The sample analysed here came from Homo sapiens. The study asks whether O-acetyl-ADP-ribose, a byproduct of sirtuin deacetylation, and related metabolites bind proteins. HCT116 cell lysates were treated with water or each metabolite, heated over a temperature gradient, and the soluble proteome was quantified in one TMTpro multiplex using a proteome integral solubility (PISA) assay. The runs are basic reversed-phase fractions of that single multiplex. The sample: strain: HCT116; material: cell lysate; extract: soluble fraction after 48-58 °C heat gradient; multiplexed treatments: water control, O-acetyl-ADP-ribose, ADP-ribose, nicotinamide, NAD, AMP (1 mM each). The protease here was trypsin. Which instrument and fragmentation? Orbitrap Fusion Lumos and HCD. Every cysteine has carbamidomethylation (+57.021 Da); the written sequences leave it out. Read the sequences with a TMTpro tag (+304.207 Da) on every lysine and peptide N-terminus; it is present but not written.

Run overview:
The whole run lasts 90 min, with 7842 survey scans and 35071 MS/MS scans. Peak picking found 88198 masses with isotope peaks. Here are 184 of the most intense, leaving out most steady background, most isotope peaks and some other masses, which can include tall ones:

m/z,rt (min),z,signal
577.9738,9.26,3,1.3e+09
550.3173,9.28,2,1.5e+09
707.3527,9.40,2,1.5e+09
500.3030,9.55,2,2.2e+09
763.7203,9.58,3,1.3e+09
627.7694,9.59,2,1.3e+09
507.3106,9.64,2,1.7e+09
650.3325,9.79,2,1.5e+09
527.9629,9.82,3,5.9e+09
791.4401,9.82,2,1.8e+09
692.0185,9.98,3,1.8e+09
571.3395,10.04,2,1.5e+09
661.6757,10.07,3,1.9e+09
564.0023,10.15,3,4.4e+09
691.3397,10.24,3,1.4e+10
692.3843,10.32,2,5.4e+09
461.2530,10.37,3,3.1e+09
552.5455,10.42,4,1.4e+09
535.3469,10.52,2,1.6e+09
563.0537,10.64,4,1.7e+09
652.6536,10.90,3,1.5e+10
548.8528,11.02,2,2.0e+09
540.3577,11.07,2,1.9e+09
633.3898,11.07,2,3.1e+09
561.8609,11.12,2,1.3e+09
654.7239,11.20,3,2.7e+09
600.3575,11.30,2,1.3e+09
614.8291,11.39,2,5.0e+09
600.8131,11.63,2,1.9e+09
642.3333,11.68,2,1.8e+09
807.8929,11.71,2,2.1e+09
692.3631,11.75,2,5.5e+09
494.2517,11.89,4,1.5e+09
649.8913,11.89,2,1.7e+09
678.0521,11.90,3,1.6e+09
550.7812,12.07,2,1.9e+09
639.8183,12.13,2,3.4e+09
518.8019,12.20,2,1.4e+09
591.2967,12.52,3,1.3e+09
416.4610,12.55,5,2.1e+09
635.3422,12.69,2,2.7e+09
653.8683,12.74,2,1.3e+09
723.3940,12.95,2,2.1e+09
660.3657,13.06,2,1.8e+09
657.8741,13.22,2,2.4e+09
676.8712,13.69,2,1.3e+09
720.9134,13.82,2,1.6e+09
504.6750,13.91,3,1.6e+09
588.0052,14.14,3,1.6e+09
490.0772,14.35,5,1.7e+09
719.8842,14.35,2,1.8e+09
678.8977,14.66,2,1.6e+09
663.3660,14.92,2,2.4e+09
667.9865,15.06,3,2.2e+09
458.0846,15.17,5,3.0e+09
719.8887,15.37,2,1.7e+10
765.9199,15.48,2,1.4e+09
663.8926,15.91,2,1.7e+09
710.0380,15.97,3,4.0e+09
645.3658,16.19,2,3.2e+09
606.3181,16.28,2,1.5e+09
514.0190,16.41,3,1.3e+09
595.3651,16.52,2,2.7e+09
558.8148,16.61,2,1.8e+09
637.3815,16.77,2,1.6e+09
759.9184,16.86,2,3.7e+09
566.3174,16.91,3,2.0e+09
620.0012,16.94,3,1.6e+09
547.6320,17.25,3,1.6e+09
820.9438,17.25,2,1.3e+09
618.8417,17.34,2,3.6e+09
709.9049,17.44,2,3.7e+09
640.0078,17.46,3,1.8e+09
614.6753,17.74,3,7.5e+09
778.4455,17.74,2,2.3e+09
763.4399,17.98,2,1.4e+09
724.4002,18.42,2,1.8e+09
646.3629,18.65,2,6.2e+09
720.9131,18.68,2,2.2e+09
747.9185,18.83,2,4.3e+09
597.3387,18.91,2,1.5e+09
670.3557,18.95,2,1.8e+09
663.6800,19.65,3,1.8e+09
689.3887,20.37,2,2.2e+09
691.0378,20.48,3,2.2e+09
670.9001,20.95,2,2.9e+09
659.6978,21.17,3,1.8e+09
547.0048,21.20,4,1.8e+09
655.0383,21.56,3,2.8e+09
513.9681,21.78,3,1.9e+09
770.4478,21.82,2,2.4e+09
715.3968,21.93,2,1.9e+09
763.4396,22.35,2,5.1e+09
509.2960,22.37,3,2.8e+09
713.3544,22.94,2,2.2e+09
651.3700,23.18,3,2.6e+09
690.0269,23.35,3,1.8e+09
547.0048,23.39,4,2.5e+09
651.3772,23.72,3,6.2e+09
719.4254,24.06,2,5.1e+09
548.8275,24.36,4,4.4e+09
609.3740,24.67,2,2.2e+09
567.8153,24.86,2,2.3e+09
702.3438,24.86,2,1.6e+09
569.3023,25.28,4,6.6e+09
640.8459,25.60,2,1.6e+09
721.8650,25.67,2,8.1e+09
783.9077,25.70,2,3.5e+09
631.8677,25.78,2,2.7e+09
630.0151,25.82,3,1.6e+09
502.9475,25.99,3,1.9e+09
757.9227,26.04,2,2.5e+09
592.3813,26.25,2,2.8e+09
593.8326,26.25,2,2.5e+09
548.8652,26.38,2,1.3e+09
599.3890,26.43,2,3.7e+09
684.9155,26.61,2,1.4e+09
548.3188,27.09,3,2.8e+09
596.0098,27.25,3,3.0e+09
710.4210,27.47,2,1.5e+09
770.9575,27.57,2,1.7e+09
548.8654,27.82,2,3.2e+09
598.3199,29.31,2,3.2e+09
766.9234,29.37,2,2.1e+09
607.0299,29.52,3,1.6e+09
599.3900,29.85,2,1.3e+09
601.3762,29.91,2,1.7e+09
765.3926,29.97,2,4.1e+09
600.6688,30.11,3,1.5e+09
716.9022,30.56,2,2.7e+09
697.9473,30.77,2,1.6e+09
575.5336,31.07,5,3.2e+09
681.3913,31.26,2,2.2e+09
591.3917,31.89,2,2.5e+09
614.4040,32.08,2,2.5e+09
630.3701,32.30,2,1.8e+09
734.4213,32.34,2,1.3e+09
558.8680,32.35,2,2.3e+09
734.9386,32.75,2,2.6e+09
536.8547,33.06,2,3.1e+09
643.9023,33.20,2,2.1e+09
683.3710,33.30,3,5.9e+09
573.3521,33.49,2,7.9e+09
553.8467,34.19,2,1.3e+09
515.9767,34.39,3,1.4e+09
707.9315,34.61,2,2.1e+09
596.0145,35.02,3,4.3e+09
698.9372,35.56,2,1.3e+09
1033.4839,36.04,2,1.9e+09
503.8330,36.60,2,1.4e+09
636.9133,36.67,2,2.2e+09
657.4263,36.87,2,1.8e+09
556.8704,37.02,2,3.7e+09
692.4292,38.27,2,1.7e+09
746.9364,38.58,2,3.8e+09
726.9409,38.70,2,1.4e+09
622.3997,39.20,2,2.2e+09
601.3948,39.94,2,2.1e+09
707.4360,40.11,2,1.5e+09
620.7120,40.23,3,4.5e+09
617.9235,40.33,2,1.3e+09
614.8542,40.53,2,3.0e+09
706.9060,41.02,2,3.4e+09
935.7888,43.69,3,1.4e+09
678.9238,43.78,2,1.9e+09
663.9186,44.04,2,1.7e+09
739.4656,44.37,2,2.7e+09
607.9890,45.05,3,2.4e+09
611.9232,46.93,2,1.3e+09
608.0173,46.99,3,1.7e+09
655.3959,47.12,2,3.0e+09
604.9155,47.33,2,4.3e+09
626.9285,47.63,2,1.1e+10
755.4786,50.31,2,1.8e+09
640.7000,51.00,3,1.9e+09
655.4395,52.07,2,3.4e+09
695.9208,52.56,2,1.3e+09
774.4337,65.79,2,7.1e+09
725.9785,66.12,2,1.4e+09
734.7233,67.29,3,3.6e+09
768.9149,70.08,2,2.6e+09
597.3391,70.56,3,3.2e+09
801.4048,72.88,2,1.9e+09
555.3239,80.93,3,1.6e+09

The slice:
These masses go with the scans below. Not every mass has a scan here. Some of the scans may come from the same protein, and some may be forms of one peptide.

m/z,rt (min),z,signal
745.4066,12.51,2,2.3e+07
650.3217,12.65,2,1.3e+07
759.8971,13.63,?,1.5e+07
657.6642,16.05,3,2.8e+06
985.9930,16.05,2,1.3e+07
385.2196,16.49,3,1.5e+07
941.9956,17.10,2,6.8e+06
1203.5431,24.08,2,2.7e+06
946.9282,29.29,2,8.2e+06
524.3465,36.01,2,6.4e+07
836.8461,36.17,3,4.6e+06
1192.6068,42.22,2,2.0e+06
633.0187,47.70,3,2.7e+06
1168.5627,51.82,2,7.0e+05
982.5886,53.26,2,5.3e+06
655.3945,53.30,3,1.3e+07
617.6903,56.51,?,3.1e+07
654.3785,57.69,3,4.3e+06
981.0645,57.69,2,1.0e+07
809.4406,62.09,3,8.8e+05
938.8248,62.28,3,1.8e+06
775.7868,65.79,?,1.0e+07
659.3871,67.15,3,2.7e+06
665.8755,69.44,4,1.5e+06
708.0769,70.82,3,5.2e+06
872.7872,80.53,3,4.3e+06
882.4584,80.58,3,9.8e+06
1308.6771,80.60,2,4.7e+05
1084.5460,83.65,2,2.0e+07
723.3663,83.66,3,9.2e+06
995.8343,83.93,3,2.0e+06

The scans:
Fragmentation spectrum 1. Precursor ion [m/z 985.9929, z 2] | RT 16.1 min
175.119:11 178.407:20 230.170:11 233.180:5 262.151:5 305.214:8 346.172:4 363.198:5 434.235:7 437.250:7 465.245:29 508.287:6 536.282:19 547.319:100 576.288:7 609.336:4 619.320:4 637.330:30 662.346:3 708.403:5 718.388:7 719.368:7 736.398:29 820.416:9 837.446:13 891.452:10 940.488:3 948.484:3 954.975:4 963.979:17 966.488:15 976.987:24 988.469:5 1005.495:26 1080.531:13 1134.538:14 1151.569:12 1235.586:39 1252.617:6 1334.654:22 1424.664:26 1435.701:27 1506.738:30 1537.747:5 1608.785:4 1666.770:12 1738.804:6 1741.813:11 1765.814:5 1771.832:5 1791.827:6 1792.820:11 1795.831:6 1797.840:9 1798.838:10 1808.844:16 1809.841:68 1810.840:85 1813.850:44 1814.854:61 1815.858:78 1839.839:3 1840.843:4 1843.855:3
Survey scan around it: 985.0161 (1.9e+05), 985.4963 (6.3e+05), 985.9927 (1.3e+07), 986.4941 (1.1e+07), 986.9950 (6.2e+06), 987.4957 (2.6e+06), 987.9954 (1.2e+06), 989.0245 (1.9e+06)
Peak assignments: y1 +R 175.119, y2 +S 262.151, y3 +T 363.198, y4 +A 434.235, y5 +L 547.319, y6 +D 662.346, y7 +G 719.368, y8 +T 820.416, y9 +A 891.452, y10 +N 1005.495, y11 +E 1134.538, y12 +T 1235.586, y13 +V 1334.654, y14 +T 1435.701, y15 +A 1506.738, b1 +C 465.245, b2 +A 536.282, b3 +T 637.330, b4 +V 736.398, b5 +T 837.446, b6 +E 966.488, b7 +N 1080.531, b8 +A 1151.569, b9 +T 1252.617, b11 +GD 1424.664, b12 +L 1537.747, b13 +A 1608.785, y3-17 346.172, y10-17 988.469, b3-18 619.320, b4-18 718.388, b6-18 948.484, a1 437.250, a2 508.287, a3 609.336, a4 708.403, parent-18^2+ 976.987, cleaved tag 305.214
Call: CATVTENATGDLATSR
Probability: 0.99

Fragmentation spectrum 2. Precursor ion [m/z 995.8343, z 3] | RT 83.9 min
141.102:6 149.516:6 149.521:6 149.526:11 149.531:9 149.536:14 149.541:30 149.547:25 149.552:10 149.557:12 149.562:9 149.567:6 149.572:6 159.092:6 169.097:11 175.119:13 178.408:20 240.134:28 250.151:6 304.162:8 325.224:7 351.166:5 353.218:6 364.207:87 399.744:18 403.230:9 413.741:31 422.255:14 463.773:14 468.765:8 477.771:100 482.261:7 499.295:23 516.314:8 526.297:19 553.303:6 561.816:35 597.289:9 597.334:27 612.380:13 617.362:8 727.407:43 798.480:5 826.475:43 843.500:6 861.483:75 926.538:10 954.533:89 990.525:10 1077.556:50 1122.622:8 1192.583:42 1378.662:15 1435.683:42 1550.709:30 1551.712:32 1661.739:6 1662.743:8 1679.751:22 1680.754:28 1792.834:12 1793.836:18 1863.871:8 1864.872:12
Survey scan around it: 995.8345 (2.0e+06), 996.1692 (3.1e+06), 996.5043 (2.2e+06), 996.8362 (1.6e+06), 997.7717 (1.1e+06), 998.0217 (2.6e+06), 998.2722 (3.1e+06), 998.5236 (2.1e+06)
Peak assignments: y1 +R 175.119, y2 +E 304.162, y3 +V 403.230, y4 +L 516.314, y5 +T 617.362, y7 +PF 861.483, y8 +E 990.525, y9 +S 1077.556, y10 +D 1192.583, y11 +W 1378.662, y12 +G 1435.683, y13 +D 1550.709, y14 +E 1679.751, y15 +L 1792.834, y16 +A 1863.871, b2 +GH 499.295, b2^2+ 250.151, b3 +L 612.380, b4 +D 727.407, b4^2+ 364.207, b5 +V 826.475, b5^2+ 413.741, b6 +Q 954.533, b6^2+ 477.771, b7^2+ +P 526.297, b8 +A 1122.622, b8^2+ 561.816, b9^2+ +A 597.334, y14-18 1661.739, y14-17 1662.743, b6-18^2+ 468.765, b8-17^2+ 553.303, a5 798.480, a6 926.538, internal PA-28 141.102, internal PA 169.097, internal PAA 240.134, internal PAAL 353.218, internal PAALE 482.261, internal PAALED 597.289, Imm-W 159.092, y13 M+1 1551.712, y14 M+1 1680.754, y15 M+1 1793.836, y16 M+1 1864.872
Call: GHLDVQPAALEDGWDSEPFTLVER
Probability: 0.99

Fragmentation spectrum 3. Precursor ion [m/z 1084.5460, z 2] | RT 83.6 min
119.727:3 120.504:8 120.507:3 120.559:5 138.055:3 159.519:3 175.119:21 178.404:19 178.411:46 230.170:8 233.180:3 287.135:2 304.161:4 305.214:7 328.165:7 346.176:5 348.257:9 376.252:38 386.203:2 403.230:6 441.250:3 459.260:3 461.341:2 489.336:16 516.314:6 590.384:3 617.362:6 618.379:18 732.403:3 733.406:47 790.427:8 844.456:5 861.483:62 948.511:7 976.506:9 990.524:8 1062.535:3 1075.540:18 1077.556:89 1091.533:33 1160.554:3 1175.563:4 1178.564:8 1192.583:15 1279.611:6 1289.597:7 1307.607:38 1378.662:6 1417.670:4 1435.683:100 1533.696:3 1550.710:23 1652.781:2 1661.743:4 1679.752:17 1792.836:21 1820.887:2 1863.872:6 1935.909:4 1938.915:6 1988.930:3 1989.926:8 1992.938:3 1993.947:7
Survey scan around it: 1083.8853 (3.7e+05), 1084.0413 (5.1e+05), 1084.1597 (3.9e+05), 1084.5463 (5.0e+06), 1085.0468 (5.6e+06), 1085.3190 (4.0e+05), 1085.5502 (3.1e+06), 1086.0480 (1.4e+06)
Relative to scan 2, this peptide measures about 817.40 Da lighter. Recurring here: that scan's y8, y9, y10, y11, y12, y13, y14 and y15.
Peak assignments: y1 +R 175.119, y2 +E 304.161, y3 +V 403.230, y4 +L 516.314, y5 +T 617.362, y7 +PF 861.483, y8 +E 990.524, y9 +S 1077.556, y10 +D 1192.583, y11 +W 1378.662, y12 +G 1435.683, y13 +D 1550.710, y14 +E 1679.752, y15 +L 1792.836, b1 +A 376.252, b2 +L 489.336, b3 +E 618.379, b4 +D 733.406, b5 +G 790.427, b6 +W 976.506, b7 +D 1091.533, b8 +S 1178.564, b9 +E 1307.607, b12 +PFT 1652.781, y2-17 287.135, y3-17 386.203, y7-17 844.456, y10-17 1175.563, y12-18 1417.670, y14-18 1661.743, b8-18 1160.554, b9-18 1289.597, a1 348.257, a2 461.341, a3 590.384, a6 948.511, a9 1279.611, parent-18^2+ 1075.540, internal PFT-18 328.165, internal PFT 346.176, internal PFTL 459.260, cleaved tag 305.214
Call: ALEDGWDSEPFTLVER
Probability: 0.99

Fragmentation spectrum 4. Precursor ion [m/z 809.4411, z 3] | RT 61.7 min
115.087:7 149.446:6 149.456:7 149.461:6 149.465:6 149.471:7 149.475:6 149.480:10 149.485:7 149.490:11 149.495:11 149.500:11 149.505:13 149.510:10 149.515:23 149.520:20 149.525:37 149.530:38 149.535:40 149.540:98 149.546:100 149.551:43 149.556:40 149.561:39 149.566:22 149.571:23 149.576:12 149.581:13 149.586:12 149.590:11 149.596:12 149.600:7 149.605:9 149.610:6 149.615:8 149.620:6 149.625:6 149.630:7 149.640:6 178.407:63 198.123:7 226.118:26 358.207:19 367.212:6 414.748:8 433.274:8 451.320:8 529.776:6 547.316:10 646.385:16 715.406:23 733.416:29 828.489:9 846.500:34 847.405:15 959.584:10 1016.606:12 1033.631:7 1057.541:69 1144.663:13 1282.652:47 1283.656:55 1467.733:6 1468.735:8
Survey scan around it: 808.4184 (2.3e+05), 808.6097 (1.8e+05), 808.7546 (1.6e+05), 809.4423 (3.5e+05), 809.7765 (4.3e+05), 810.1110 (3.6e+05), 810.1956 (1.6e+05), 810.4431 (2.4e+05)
Peak assignments: y6 847.405, y8 +PL 1057.541, y10 +PQ 1282.652, y12 +GQ 1467.733, b1 +Q 433.274, b3 +GG 547.316, b4 +V 646.385, b5 +S 733.416, b6 +L 846.500, b7 +L 959.584, b8 +G 1016.606, b9 +Q 1144.663, b5-18 715.406, b6-18 828.489, y10 M+1 1283.656, y12 M+1 1468.735
Call: QGGVSLLGQPQPLTQEQWR
Probability: 0.99

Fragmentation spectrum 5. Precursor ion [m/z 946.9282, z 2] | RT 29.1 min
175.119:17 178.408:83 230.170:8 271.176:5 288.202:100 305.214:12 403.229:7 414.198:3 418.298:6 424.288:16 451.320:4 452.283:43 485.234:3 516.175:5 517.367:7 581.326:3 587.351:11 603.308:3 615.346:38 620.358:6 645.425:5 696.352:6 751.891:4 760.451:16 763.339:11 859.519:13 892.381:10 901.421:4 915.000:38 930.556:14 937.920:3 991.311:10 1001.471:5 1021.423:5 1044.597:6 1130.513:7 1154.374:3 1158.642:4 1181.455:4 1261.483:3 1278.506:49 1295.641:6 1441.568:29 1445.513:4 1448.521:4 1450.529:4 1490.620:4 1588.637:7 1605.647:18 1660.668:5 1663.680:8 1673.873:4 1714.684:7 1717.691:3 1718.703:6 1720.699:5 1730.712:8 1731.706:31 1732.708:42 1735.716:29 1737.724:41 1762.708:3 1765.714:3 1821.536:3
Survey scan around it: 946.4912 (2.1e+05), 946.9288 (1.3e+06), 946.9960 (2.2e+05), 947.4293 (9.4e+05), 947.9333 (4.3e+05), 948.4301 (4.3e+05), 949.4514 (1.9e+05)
Peak assignments: y1 +R 175.119, y2 +L 288.202, y3 +D 403.229, y5 +AE 603.308, y6 +C 763.339, y7 +E 892.381, y8 +E 1021.423, y9 +C 1181.455, y10 +P 1278.506, y11 +Y 1441.568, b1 +F 452.283, b2 +Y 615.346, b5 +PCE 1001.471, b6 +E 1130.513, b9 +CAE 1490.620, b10 +D 1605.647, y2-17 271.176, y10-17 1261.483, a1 424.288, a2 587.351, parent-18^2+ 937.920, internal PCEE 516.175, cleaved tag 305.214
Call: FYPCEECAEDLR
Probability: 0.99

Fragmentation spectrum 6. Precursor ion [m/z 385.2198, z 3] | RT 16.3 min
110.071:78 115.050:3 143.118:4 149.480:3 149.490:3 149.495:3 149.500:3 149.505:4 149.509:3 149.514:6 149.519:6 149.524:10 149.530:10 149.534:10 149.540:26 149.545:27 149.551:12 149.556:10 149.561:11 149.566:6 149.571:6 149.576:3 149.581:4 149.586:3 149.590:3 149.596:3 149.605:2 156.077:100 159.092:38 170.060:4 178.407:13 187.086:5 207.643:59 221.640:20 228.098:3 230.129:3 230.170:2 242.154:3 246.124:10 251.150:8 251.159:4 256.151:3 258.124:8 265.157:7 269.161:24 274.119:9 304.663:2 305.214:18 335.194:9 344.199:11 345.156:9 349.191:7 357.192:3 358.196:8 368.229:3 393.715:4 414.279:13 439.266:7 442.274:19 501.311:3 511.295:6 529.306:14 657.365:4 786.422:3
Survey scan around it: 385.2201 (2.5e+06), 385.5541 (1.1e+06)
Peak assignments: y1 +H 156.077, y2 +L 269.161, y3 +V 368.229, y4 +A 439.266, b1 +H 442.274, b1^2+ 221.640, b2 +S 529.306, b2^2+ 265.157, b3^2+ +W 358.196, b4 +A 786.422, b4^2+ 393.715, y2-18 251.150, b2-18 511.295, b2-18^2+ 256.151, b3-18^2+ 349.191, a1 414.279, a2 501.311, internal WA-28 230.129, internal SW-28 246.124, internal WA 258.124, internal SW 274.119, internal SWA 345.156, internal WAV 357.192, Imm-H 110.071, Imm-W 159.092, cleaved tag 305.214
Call: HSWAVLH
Probability: 0.98

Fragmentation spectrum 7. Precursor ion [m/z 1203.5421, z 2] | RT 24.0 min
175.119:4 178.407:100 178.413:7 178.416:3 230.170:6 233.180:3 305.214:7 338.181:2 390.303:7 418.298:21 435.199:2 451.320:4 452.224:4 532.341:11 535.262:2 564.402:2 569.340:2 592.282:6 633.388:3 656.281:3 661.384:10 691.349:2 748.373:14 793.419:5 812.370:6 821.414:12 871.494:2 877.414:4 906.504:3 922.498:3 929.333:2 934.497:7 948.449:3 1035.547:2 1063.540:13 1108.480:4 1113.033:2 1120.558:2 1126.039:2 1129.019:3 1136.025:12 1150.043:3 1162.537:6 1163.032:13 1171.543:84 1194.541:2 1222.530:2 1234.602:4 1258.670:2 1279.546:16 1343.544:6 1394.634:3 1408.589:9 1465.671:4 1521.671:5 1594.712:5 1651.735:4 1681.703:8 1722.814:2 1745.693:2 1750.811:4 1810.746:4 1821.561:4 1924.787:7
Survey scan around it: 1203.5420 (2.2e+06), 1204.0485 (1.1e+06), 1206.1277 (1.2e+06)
Peak assignments: y1 +R 175.119, y2 +Y 338.181, y3 +N 452.224, y5 +GM[+15.9949] 656.281, y7 +GV 812.370, y12 1343.544, y15 +CLE 1745.693, b1 +L 418.298, b2 +N 532.341, b3 +E 661.384, b4 +C 821.414, b5 +L 934.497, b6 +E 1063.540, b7 +G 1120.558, b8 +N 1234.602, b9 +C 1394.634, b10 +A 1465.671, b11 +E 1594.712, b12 +G 1651.735, b13 +V 1750.811, y3-17 435.199, y4-64 535.262, y5-64 592.282, y6-64 691.349, y7-64 748.373, y8-64 877.414, y9-64 948.449, y10-64 1108.480, y11-64 1222.530, y12-64 1279.546, y13-64 1408.589, y14-64 1521.671, y15-64 1681.703, y16-64 1810.746, y17-64 1924.787, a1 390.303, a3 633.388, a4 793.419, a5 906.504, a6 1035.547, a13 1722.814, parent-64^2+ 1171.543, parent-18^2+ 1194.541, cleaved tag 305.214
Call: LNECLEGNCAEGVGM[+15.9949]NYR
Probability: 0.99

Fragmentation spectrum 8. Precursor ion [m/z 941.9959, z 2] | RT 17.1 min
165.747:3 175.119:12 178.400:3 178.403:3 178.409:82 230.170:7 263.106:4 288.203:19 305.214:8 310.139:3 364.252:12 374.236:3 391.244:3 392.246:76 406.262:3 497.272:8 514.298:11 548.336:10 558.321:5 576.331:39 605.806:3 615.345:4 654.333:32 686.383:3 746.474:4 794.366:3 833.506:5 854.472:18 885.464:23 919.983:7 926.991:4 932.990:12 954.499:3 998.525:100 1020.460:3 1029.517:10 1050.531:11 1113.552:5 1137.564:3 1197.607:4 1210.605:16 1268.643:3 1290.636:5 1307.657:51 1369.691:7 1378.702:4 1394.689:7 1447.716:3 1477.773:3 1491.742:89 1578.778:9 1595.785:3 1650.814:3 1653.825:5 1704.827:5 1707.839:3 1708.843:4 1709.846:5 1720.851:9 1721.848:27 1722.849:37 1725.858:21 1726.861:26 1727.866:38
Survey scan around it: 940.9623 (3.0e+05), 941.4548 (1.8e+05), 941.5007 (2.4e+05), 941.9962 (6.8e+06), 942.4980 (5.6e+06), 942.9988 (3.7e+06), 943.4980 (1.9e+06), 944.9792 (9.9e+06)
Peak assignments: y1 +R 175.119, y2 +I 288.203, y4 +PE 514.298, y5 +T 615.345, y6 +A 686.383, y8 +PA 854.472, y10 +GS 998.525, y11 +D 1113.552, y12 +P 1210.605, y12^2+ 605.806, y13 +P 1307.657, y13^2+ 654.333, y14 +S 1394.689, y15 +P 1491.742, b1 +S 392.246, b3 +PS 576.331, b6 +PPD 885.464, b8 +GS 1029.517, b10 +PA 1197.607, b11 +A 1268.643, b12 +T 1369.691, b14 +PE 1595.785, y4-17 497.272, y13-17 1290.636, b3-18 558.321, a1 364.252, a3 548.336, parent-18^2+ 932.990, internal PPD 310.139, cleaved tag 305.214
Call: SPSPPDGSPAATPEIR
Probability: 0.99

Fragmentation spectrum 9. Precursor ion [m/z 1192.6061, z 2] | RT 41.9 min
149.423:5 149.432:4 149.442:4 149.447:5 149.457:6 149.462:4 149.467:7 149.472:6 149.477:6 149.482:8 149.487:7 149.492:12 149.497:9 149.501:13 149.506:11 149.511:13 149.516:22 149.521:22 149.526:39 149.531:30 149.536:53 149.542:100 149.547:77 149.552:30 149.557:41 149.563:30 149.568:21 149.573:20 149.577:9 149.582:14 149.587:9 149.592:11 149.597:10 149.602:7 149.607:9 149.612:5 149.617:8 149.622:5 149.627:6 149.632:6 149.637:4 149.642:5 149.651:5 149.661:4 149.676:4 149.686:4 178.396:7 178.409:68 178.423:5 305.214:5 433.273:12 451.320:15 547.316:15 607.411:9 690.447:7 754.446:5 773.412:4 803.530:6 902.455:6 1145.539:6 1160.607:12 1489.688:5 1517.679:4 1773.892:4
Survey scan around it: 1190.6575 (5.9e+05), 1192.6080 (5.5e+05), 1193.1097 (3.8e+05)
Peak assignments: y1 +K 451.320, y3 +GV 607.411, y4 +M[+15.9949] 754.446, b1 +Q 433.273, b2 +N 547.316, b4 +PE 773.412, b5 +E 902.455, b7 +QD 1145.539, b10 +EGW 1517.679, y4-64 690.447, y5-64 803.530, y13-64 1773.892, a10 1489.688, parent-64^2+ 1160.607, cleaved tag 305.214
Call: QNPEEQDEGWLM[+15.9949]GVK
Probability: 0.90

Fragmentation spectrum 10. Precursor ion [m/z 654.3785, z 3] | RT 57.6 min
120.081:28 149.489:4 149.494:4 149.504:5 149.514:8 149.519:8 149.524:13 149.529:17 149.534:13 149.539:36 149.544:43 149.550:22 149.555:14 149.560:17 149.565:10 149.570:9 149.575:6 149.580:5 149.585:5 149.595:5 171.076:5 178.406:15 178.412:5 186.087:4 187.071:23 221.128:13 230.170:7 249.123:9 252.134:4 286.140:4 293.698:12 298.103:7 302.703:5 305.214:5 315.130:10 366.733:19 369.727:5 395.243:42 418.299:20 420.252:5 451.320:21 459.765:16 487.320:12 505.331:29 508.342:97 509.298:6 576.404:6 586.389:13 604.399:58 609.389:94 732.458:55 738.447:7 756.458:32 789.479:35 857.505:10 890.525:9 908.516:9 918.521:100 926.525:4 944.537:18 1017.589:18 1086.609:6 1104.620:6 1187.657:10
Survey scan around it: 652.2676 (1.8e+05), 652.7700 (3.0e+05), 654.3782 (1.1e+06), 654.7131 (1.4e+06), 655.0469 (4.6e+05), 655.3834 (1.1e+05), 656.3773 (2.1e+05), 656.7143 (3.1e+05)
Peak assignments: y1 +K 451.320, y2 +G 508.342, y3 +T 609.389, y4 +F 756.458, y5 +T 857.505, y6 +S 944.537, b1 +L 418.299, b2 +S 505.331, b3 +V 604.399, b4 +Q 732.458, b5 +G 789.479, b6 +E 918.521, b7 +V 1017.589, b8 +S 1104.620, y4-18 738.447, y4-18^2+ 369.727, y5-18^2+ 420.252, y6-18 926.525, b2-18 487.320, b3-18 586.389, b8-18 1086.609, b9-18 1187.657, a3 576.404, a6 890.525, internal QG 186.087, internal GE 187.071, internal TF-28 221.128, internal TF 249.123, internal GEV 286.140, internal QGE 315.130, Imm-F 120.081, cleaved tag 305.214
Call: LSVQGEVSTFTGK
Probability: 0.99

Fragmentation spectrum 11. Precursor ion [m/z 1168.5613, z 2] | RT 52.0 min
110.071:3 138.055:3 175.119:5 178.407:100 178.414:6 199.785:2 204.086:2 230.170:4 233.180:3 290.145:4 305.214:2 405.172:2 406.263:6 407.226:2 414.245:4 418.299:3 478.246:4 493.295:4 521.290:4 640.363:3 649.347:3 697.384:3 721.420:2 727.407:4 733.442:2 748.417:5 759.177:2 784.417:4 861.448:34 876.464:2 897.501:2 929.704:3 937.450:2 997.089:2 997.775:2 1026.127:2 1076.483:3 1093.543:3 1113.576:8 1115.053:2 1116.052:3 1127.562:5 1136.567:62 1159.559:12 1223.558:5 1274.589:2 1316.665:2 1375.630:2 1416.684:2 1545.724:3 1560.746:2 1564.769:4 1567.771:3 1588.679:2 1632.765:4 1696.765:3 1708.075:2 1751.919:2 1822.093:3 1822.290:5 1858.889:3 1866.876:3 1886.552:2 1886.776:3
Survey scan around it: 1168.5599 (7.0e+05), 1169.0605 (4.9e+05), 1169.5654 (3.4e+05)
Peak assignments: y1 +R 175.119, y4 +GM[+15.9949]V 478.246, y11 1223.558, y16 1696.765, b1 +T 406.263, b2 +S 493.295, b3 +F 640.363, b4 +G 697.384, b5 +S 784.417, b6 +L 897.501, b8 +TD 1113.576, b11 +SSE 1416.684, b12 +E 1545.724, b15 +ALE 1858.889, y4-64 414.245, y7-64 727.407, y12-64 1274.589, y13-64 1375.630, y16-64 1632.765, y18-64 1866.876, parent-64^2+ 1136.567, parent-18^2+ 1159.559, cleaved tag 305.214
Call: TSFGSLTDSSEEALEGM[+15.9949]VR
Probability: 0.99

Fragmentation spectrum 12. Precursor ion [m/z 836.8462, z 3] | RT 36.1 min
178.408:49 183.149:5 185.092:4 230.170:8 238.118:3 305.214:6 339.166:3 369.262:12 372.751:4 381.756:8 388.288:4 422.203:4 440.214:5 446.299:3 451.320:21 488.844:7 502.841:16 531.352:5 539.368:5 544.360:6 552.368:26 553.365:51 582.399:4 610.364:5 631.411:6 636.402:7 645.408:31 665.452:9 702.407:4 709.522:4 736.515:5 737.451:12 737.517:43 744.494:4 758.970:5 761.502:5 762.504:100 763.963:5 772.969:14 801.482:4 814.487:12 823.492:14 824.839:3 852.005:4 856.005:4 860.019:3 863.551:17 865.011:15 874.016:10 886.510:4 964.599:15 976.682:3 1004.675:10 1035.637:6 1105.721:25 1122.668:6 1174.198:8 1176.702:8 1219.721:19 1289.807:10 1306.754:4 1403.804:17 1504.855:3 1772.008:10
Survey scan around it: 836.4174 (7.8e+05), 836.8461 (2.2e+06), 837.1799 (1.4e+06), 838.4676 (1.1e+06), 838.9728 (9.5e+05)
Peak assignments: y1 +K 451.320, y2 +T 552.368, y3 +L 665.452, y4 +P 762.504, y4^2+ 381.756, y5 +T 863.551, y6 +T 964.599, y7 +A 1035.637, y8 +S 1122.668, y9 +P 1219.721, y9^2+ 610.364, y10 +S 1306.754, y11 +P 1403.804, y11^2+ 702.407, y12 +T 1504.855, y15 +PGL 1772.008, y15^2+ 886.510, b1 +K 737.517, b1^2+ 369.262, b3^2+ +PG 446.299, b4 +L 1004.675, b4^2+ 502.841, b5 +T 1105.721, b5^2+ 553.365, b7 +PS 1289.807, b7^2+ 645.408, b9^2+ +PS 737.451, b10^2+ +A 772.969, b11^2+ +T 823.492, b12^2+ +T 874.016, y4-18 744.494, y4-18^2+ 372.751, b5-18^2+ 544.360, b7-18^2+ 636.402, b10-18^2+ 763.963, b11-18^2+ 814.487, b12-18^2+ 865.011, a1 709.522, a4 976.682, internal PS 185.092, internal PSPSA 440.214, cleaved tag 305.214
Call: KPGLTPSPSATTPLTK
Probability: 0.99

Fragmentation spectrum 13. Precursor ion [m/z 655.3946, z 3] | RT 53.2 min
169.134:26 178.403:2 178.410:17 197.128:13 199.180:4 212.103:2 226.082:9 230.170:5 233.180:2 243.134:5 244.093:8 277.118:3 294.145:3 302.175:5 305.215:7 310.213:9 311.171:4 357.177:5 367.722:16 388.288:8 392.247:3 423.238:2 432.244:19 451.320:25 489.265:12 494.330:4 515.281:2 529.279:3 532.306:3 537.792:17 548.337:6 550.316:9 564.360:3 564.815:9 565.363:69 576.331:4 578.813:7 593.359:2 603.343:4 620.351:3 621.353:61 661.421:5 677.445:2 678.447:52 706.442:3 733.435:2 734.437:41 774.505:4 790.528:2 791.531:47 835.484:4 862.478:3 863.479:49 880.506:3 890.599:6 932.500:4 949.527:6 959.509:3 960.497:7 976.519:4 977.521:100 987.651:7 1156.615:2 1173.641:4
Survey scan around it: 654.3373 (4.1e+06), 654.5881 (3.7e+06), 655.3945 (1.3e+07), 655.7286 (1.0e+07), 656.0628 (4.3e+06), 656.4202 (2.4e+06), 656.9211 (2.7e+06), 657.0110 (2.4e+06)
Peak assignments: y1 +K 451.320, y2 +N 565.363, y3 +L 678.447, y4 +L 791.531, y5 +V 890.599, y6 +P 987.651, y6^2+ 494.330, b1 +S 392.247, b3 +GT 550.316, b4 +A 621.353, b5 +L 734.437, b6 +E 863.479, b7 +N 977.521, b9 +PV 1173.641, y2-17 548.337, y3-17 661.421, y4-17 774.505, b3-18 532.306, b4-18 603.343, b7-18 959.509, b7-17 960.497, b9-17 1156.615, a4 593.359, a5 706.442, a6 835.484, a7 949.527, internal PV-28 169.134, internal PV 197.128, internal NP 212.103, internal EN-18 226.082, internal LE 243.134, internal EN 244.093, internal PVL 310.213, internal NPV 311.171, internal LEN 357.177, cleaved tag 305.215
Call: SGTALENPVLLNK
Probability: 0.99

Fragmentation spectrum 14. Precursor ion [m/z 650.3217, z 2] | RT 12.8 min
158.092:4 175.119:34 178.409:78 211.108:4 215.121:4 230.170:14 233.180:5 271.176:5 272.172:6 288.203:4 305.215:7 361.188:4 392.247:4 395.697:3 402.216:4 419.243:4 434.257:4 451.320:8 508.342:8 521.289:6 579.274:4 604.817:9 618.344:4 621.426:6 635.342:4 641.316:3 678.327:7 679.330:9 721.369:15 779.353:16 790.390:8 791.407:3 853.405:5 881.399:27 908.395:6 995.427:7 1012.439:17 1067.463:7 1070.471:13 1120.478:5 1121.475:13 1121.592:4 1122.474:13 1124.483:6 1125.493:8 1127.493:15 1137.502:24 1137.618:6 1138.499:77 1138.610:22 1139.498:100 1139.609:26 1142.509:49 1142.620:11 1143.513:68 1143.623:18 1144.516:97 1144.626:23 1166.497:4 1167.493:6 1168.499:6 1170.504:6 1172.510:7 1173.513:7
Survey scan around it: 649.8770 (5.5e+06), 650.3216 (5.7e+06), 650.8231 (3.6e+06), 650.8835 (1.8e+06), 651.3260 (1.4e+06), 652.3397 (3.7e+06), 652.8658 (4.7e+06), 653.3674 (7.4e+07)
Peak assignments: y1 +R 175.119, y2 +L 288.203, y3 +M 419.243, y4 +C 579.274, y6 +EA 779.353, y7 +E 908.395, b1 +S 392.247, b2 +E 521.289, b4 +EA 721.369, b5 +C 881.399, b6 +M 1012.439, y1-17 158.092, y2-17 271.176, y3-17 402.216, a5 853.405, parent-18^2+ 641.316, cleaved tag 305.215
Call: SEEACMLR
Probability: 0.99

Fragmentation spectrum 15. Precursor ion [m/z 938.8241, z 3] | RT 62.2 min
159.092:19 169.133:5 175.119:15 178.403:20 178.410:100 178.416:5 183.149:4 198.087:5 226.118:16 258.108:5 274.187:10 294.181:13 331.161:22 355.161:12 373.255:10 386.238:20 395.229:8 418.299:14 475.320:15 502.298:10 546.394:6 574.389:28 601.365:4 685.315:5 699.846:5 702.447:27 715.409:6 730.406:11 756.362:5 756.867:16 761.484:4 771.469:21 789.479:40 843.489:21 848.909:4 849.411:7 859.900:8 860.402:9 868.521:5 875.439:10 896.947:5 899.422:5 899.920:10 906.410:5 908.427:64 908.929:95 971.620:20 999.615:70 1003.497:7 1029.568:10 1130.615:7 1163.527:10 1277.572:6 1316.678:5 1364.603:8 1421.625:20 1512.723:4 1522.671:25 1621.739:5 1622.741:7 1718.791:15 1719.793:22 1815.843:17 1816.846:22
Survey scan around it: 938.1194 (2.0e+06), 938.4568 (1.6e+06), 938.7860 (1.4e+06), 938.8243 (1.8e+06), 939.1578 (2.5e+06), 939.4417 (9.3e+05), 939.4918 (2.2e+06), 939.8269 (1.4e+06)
Peak assignments: y1 +R 175.119, y2 +V 274.187, y3 +V 373.255, y4 +E 502.298, y5 +V 601.365, y6 +N 715.409, y7 +C 875.439, y8 +Q 1003.497, y9 +C 1163.527, y10 +N 1277.572, y11 +S 1364.603, y12 +G 1421.625, y13 +T 1522.671, y14 +V 1621.739, y15 +P 1718.791, y15^2+ 859.900, y16 +P 1815.843, y16^2+ 908.427, b1 +L 418.299, b2 +G 475.320, b3 +V 574.389, b4 +Q 702.447, b5 +S 789.479, b7 +PL 999.615, y16-18^2+ 899.422, y16-17^2+ 899.920, b5-18 771.469, b6-18 868.521, a3 546.394, a5 761.484, a7 971.620, internal PPV 294.181, internal SPLP 395.229, y15^2+ M+1 860.402, y16^2+ M+1 908.929, y14 M+1 1622.741, y15 M+1 1719.793, y16 M+1 1816.846
Call: LGVQSPLPPVTGSNCQCNVEVVR
Probability: 0.99

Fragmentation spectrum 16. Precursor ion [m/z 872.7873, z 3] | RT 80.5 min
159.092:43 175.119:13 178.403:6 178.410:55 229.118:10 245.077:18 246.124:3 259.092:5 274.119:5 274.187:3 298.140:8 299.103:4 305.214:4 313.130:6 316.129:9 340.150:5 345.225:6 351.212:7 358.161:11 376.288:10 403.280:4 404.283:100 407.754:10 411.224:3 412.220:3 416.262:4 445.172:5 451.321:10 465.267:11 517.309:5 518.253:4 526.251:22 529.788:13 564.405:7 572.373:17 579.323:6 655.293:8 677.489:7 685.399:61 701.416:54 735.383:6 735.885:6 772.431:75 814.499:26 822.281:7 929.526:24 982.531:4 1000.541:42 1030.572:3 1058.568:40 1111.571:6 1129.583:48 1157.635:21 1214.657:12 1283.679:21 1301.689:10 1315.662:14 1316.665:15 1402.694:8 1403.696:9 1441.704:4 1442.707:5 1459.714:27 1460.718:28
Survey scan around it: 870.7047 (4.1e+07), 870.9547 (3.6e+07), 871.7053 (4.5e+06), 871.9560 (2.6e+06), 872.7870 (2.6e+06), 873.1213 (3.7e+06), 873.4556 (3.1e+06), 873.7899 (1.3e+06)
Peak assignments: y1 +R 175.119, y2 +V 274.187, y3 +A 345.225, y4 +A 416.262, y5 +T 517.309, y7 +PA 685.399, y8 +S 772.431, y10 +EV 1000.541, y11 +E 1129.583, y12 +W 1315.662, y13 +S 1402.694, y14 +G 1459.714, b1 +V 404.283, b3 +PA 572.373, b4 +E 701.416, b5 +L 814.499, b6 +D 929.526, b7 +E 1058.568, b8 +V 1157.635, b9 +G 1214.657, b10 +S 1301.689, y10-18 982.531, y11-18 1111.571, y14-18 1441.704, b10-18 1283.679, a1 376.288, a7 1030.572, internal LD 229.118, internal DE 245.077, internal SW-28 246.124, internal EE 259.092, internal SW 274.119, internal PAE 298.140, internal WE 316.129, internal ELD-18 340.150, internal ELD 358.161, internal PAEL 411.224, internal PATAA 412.220, internal WEE 445.172, internal PAELD 526.251, internal PAELDE 655.293, Imm-W 159.092, cleaved tag 305.214, y12 M+1 1316.665, y13 M+1 1403.696, y14-18 M+1 1442.707, y14 M+1 1460.718
Call: VPAELDEVGSWEEVSPATAAVR
Probability: 0.99

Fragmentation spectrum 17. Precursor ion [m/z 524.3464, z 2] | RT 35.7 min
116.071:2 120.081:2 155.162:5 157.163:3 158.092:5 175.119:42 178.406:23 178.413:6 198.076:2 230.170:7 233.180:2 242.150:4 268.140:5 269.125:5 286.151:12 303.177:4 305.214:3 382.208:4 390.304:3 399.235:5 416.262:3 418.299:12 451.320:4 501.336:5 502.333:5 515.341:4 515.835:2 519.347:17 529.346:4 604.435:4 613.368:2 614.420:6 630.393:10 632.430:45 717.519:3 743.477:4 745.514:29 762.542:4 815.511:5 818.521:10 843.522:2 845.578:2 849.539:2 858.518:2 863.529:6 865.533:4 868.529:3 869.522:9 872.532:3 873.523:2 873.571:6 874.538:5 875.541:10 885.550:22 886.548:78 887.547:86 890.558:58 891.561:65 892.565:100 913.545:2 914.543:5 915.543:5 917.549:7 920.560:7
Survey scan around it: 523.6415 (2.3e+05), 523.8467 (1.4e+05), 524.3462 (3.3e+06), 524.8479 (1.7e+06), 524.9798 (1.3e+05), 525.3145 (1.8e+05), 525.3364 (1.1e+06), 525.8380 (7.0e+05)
Peak assignments: no assignments
Call: none found

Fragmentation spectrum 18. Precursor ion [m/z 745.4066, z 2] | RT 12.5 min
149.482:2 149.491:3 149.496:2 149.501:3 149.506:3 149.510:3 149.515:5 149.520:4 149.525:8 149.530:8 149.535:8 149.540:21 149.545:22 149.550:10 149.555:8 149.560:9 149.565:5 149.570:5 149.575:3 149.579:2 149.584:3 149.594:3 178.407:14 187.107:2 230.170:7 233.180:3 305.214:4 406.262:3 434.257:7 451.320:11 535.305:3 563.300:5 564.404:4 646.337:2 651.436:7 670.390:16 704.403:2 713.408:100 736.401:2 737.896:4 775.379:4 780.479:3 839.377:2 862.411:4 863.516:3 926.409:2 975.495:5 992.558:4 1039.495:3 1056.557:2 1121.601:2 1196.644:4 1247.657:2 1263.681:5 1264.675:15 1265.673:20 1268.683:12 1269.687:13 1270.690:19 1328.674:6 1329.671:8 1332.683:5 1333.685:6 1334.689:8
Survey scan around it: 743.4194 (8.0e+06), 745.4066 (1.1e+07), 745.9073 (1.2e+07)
Peak assignments: y1 +K 451.320, y2 +L 564.404, y3 +S 651.436, y4 +E 780.479, y6 +EM[+15.9949] 1056.557, b1 +E 434.257, b2 +E 563.300, b4 +M[+15.9949]E 839.377, b5 +S 926.409, b6 +L 1039.495, y5-64 863.516, y6-64 992.558, b3-64 646.337, b4-64 775.379, b5-64 862.411, b6-64 975.495, a1 406.262, a2 535.305, parent-64^2+ 713.408, parent-18^2+ 736.401, cleaved tag 305.214
Call: EEM[+15.9949]ESLK
Probability: 0.90

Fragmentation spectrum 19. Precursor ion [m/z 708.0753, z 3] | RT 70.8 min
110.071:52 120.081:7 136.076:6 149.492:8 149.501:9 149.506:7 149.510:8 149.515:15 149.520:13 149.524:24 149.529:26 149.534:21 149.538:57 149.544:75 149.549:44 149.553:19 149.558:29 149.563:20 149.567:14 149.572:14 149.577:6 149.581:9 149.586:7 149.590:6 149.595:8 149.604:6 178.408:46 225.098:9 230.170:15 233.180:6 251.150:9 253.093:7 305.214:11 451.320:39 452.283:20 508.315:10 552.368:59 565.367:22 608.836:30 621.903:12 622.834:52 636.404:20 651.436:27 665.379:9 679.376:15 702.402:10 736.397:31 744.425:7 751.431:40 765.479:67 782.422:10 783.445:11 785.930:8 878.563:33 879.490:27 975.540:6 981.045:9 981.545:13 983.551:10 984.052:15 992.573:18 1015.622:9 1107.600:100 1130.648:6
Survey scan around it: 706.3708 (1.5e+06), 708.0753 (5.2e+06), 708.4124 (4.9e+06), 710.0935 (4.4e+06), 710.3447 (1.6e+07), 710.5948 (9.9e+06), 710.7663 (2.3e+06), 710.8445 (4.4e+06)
Peak assignments: y1 +K 451.320, y2 +T 552.368, y3 +V 651.436, y4 +N 765.479, y5 +L 878.563, y6 +H 1015.622, y6^2+ 508.315, y7 +D 1130.648, b1 +F 452.283, b2 +I 565.367, b3 +A 636.404, b4 +D 751.431, b5 +Q 879.490, b6 +L 992.573, b7 +D 1107.600, b8^2+ +H 622.834, b9^2+ +L 679.376, b10^2+ +N 736.397, b11^2+ +V 785.930, b6-17 975.540, parent-17^3+ 702.402, internal DH-28 225.098, internal HL 251.150, internal DH 253.093, Imm-H 110.071, Imm-F 120.081, cleaved tag 305.214
Call: FIADQLDHLNVTK
Probability: 0.99

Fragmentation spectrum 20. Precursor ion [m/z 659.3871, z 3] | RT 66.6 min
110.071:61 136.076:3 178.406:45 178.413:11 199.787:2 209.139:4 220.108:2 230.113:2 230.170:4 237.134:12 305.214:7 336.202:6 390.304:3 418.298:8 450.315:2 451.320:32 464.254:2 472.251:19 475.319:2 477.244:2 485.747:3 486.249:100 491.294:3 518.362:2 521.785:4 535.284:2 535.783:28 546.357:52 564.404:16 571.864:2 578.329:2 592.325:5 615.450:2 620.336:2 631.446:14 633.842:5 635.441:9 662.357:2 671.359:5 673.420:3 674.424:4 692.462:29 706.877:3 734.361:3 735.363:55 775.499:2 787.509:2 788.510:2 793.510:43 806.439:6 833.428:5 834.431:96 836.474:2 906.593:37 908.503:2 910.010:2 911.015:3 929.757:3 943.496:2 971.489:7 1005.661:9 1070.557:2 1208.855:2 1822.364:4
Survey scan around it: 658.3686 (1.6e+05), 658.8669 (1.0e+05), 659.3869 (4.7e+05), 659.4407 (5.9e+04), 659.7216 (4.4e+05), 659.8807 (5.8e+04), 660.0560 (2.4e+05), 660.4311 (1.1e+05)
Peak assignments: y1 +K 451.320, y2 +L 564.404, y3 +A 635.441, y4 +G 692.462, y5 +T 793.510, y6 +I 906.593, y7 +V 1005.661, y8^2+ +H 571.864, b1 +W 491.294, b2 +E 620.336, b3 +D 735.363, b4 +V 834.431, b5 +H 971.489, b5^2+ 486.249, b6 +V 1070.557, b6^2+ 535.783, b7^2+ +I 592.325, b9^2+ +TG 671.359, b10^2+ +A 706.877, y5-18 775.499, b5-18^2+ 477.244, b8-18^2+ 633.842, b9-18^2+ 662.357, a4 806.439, a5 943.496, internal VH-28 209.139, internal TGA 230.113, internal VH 237.134, internal VHV 336.202, Imm-H 110.071, cleaved tag 305.214
Call: WEDVHVITGALK
Probability: 0.99

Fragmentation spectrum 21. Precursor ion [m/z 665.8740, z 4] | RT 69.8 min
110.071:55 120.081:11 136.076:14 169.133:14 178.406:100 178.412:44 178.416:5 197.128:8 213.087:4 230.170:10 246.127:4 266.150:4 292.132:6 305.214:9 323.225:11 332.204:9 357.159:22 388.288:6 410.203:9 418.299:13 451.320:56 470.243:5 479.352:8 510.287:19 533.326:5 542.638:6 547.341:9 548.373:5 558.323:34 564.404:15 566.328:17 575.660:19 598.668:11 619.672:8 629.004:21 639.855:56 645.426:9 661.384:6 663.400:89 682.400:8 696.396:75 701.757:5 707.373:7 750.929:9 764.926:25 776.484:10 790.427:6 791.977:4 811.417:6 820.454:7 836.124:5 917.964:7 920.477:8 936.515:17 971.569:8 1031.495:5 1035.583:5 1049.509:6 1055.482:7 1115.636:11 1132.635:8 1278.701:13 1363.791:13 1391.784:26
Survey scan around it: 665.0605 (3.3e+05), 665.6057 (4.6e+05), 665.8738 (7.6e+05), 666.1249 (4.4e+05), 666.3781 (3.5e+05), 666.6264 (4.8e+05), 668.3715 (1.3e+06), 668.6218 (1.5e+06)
Peak assignments: y1 +K 451.320, y3 +PD 663.400, y3^2+ 332.204, y4 +L 776.484, y5 +C 936.515, y6 +V 1035.583, y7 +P 1132.635, b7 1115.636, b7^2+ 558.323, b8 +Y 1278.701, b8^2+ 639.855, b9 +I 1391.784, b9^2+ 696.396, b10^2+ +H 764.926, b10^3+ 510.287, b11^3+ +P 542.638, b12^3+ +V 575.660, b13^3+ +C 629.004, a9 1363.791, internal PV-28 169.133, internal PV 197.128, internal PD 213.087, internal PVC 357.159, internal PVCL 470.243, Imm-H 110.071, Imm-Y 136.076, cleaved tag 305.214
Call: RPIELSDYIHPVCLPDK
Probability: 0.99

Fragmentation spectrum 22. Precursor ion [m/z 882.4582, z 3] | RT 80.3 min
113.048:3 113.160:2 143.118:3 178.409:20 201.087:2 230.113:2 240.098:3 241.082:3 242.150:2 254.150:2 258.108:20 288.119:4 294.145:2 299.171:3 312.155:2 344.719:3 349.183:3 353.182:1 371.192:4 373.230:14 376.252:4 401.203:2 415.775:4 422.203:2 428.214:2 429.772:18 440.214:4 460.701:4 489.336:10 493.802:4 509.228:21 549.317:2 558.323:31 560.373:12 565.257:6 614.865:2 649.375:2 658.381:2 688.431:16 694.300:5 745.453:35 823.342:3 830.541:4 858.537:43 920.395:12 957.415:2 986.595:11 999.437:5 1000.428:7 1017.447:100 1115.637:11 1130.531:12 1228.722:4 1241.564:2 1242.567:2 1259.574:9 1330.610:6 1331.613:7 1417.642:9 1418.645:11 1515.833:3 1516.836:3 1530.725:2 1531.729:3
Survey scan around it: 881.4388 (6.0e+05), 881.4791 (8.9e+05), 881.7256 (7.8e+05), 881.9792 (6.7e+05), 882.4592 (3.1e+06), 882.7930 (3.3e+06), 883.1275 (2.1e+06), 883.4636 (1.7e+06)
Peak assignments: y3 +SSR 349.183, y5 +SE 565.257, y6 +E 694.300, y7 +E 823.342, y8 +P 920.395, y8^2+ 460.701, y9 +P 1017.447, y9^2+ 509.228, y10 +L 1130.531, y11 +E 1259.574, y12 +A 1330.610, y13 +S 1417.642, y14 +L 1530.725, b1 +A 376.252, b2 +I 489.336, b3 +A 560.373, b4 +Q 688.431, b5 +G 745.453, b6 +I 858.537, b7 +Q 986.595, b8 +E 1115.637, b9 +L 1228.722, b12 +SAE 1515.833, y9-18 999.437, y9-17 1000.428, y11-18 1241.564, a6 830.541, internal AE 201.087, internal QE-28 230.113, internal QE-18 240.098, internal IQ 242.150, internal QE 258.108, internal SAE 288.119, internal QGI 299.171, internal IQE-18 353.182, internal IQE 371.192, internal ELSA 401.203, internal GIQE 428.214, y11-18 M+1 1242.567, y12 M+1 1331.613, y13 M+1 1418.645, b12 M+1 1516.836, y14 M+1 1531.729
Call: AIAQGIQELSAELPPEESESSR
Probability: 0.99

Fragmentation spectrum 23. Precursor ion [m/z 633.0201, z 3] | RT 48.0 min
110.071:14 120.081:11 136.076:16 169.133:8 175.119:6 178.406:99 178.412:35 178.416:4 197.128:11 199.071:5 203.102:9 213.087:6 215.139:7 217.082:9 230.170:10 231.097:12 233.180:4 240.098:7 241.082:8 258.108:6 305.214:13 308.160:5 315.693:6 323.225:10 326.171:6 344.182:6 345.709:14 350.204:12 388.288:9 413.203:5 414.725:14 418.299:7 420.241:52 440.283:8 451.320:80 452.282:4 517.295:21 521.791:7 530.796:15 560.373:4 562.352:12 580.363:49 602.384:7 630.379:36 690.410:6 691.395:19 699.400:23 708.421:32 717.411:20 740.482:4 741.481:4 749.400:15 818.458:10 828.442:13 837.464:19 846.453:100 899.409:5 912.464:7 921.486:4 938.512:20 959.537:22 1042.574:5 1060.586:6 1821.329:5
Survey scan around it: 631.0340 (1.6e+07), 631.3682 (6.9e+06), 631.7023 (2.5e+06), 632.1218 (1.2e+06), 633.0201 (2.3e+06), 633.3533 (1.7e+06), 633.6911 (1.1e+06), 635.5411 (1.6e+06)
Peak assignments: y1 +K 451.320, y2 +E 580.363, y3 +Q 708.421, y4 +E 837.464, y5 +T 938.512, b1 +D 420.241, b2 +P 517.295, b3 +L 630.379, b4 +S 717.411, b5 +E 846.453, b6 +I 959.537, b7 +T 1060.586, y2-18 562.352, y3-18 690.410, y3-17 691.395, y3-18^2+ 345.709, y5-17 921.486, b4-18 699.400, b5-18 828.442, b7-18 1042.574, a3 602.384, a5 818.458, internal IT-18 197.128, internal SE-18 199.071, internal TE-28 203.102, internal TE-18 213.087, internal IT 215.139, internal SE 217.082, internal TE 231.097, internal EQ-18 240.098, internal EQ 258.108, internal EIT-18 326.171, internal EIT 344.182, cleaved tag 305.214
Call: DPLSEITEQEK
Probability: 0.99

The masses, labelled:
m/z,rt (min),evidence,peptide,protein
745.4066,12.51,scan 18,EEM[+15.9949]ESLK,CTTNBP2NL
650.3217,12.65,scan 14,SEEACMLR,SPINT2
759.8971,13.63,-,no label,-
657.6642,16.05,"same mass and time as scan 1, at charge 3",CATVTENATGDLATSR,SPINT2
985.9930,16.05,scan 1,CATVTENATGDLATSR,SPINT2
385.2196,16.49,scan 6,HSWAVLH,GFER
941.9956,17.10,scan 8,SPSPPDGSPAATPEIR,BIN1
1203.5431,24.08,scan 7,LNECLEGNCAEGVGM[+15.9949]NYR,"F2 of Bos taurus, a contaminant"
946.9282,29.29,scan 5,FYPCEECAEDLR,GFER
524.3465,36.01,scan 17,no label,-
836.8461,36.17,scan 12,KPGLTPSPSATTPLTK,CTTNBP2NL
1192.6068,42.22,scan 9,QNPEEQDEGWLM[+15.9949]GVK,BIN1
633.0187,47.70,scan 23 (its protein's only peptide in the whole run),DPLSEITEQEK,PIK3CA (rests on one peptide)
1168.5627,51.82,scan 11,TSFGSLTDSSEEALEGM[+15.9949]VR,CNKSR1
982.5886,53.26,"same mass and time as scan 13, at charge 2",SGTALENPVLLNK,ATG7
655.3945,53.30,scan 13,SGTALENPVLLNK,ATG7
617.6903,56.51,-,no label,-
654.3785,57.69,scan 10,LSVQGEVSTFTGK,MLEC
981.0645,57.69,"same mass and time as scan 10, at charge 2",LSVQGEVSTFTGK,MLEC
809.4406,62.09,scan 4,QGGVSLLGQPQPLTQEQWR,CNKSR1
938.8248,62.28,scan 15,LGVQSPLPPVTGSNCQCNVEVVR,ATRIP
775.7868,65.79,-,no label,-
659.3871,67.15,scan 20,WEDVHVITGALK,ARHGAP27
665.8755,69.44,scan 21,RPIELSDYIHPVCLPDK,"F2 of Bos taurus, a contaminant"
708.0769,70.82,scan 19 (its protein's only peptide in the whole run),FIADQLDHLNVTK,MRPL57 (rests on one peptide)
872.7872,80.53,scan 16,VPAELDEVGSWEEVSPATAAVR,ARHGAP27
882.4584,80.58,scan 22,AIAQGIQELSAELPPEESESSR,ARHGAP27
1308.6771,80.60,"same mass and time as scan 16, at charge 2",VPAELDEVGSWEEVSPATAAVR,ARHGAP27
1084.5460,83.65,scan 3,ALEDGWDSEPFTLVER,CNDP2
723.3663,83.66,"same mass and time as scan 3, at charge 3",ALEDGWDSEPFTLVER,CNDP2
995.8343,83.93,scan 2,GHLDVQPAALEDGWDSEPFTLVER,CNDP2

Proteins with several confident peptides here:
- Scans 1 and 14: 2 peptides of Kunitz-type protease inhibitor 2 (SPINT2, O43291). These scans cover residues 88-103 and 175-182 of its 252 residues.
- Scans 2 and 3: 2 peptides of Cytosolic non-specific dipeptidase (CNDP2, Q96KP4). These scans cover residues 98-121 of its 475 residues.
- Scans 4 and 11: 2 peptides of Connector enhancer of kinase suppressor of ras 1 (CNKSR1, Q969H4). These scans cover residues 564-582 and 586-604 of its 720 residues.
- Scans 5 and 6: 2 peptides of FAD-linked sulfhydryl oxidase ALR (GFER, P55789). These scans cover residues 105-111 and 139-150 of its 205 residues.
- Scans 7 and 21: 2 peptides of Prothrombin (F2, P00735, Bos taurus), a common contaminant. These scans cover residues 101-118 and 473-489 of its 625 residues.
- Scans 8 and 9: 2 peptides of Myc box-dependent-interacting protein 1 (BIN1, O00499). These scans cover residues 296-311 and 553-567 of its 593 residues.
- Scans 12 and 18: 2 peptides of CTTNBP2 N-terminal-like protein (CTTNBP2NL, Q9P2B4). These scans cover residues 265-271 and 586-601 of its 639 residues.
- Scans 16, 20 and 22: 3 peptides of Rho GTPase-activating protein 27 (ARHGAP27, Q6ZUM4). These scans cover residues 472-493, 606-627 and 761-772 of its 889 residues.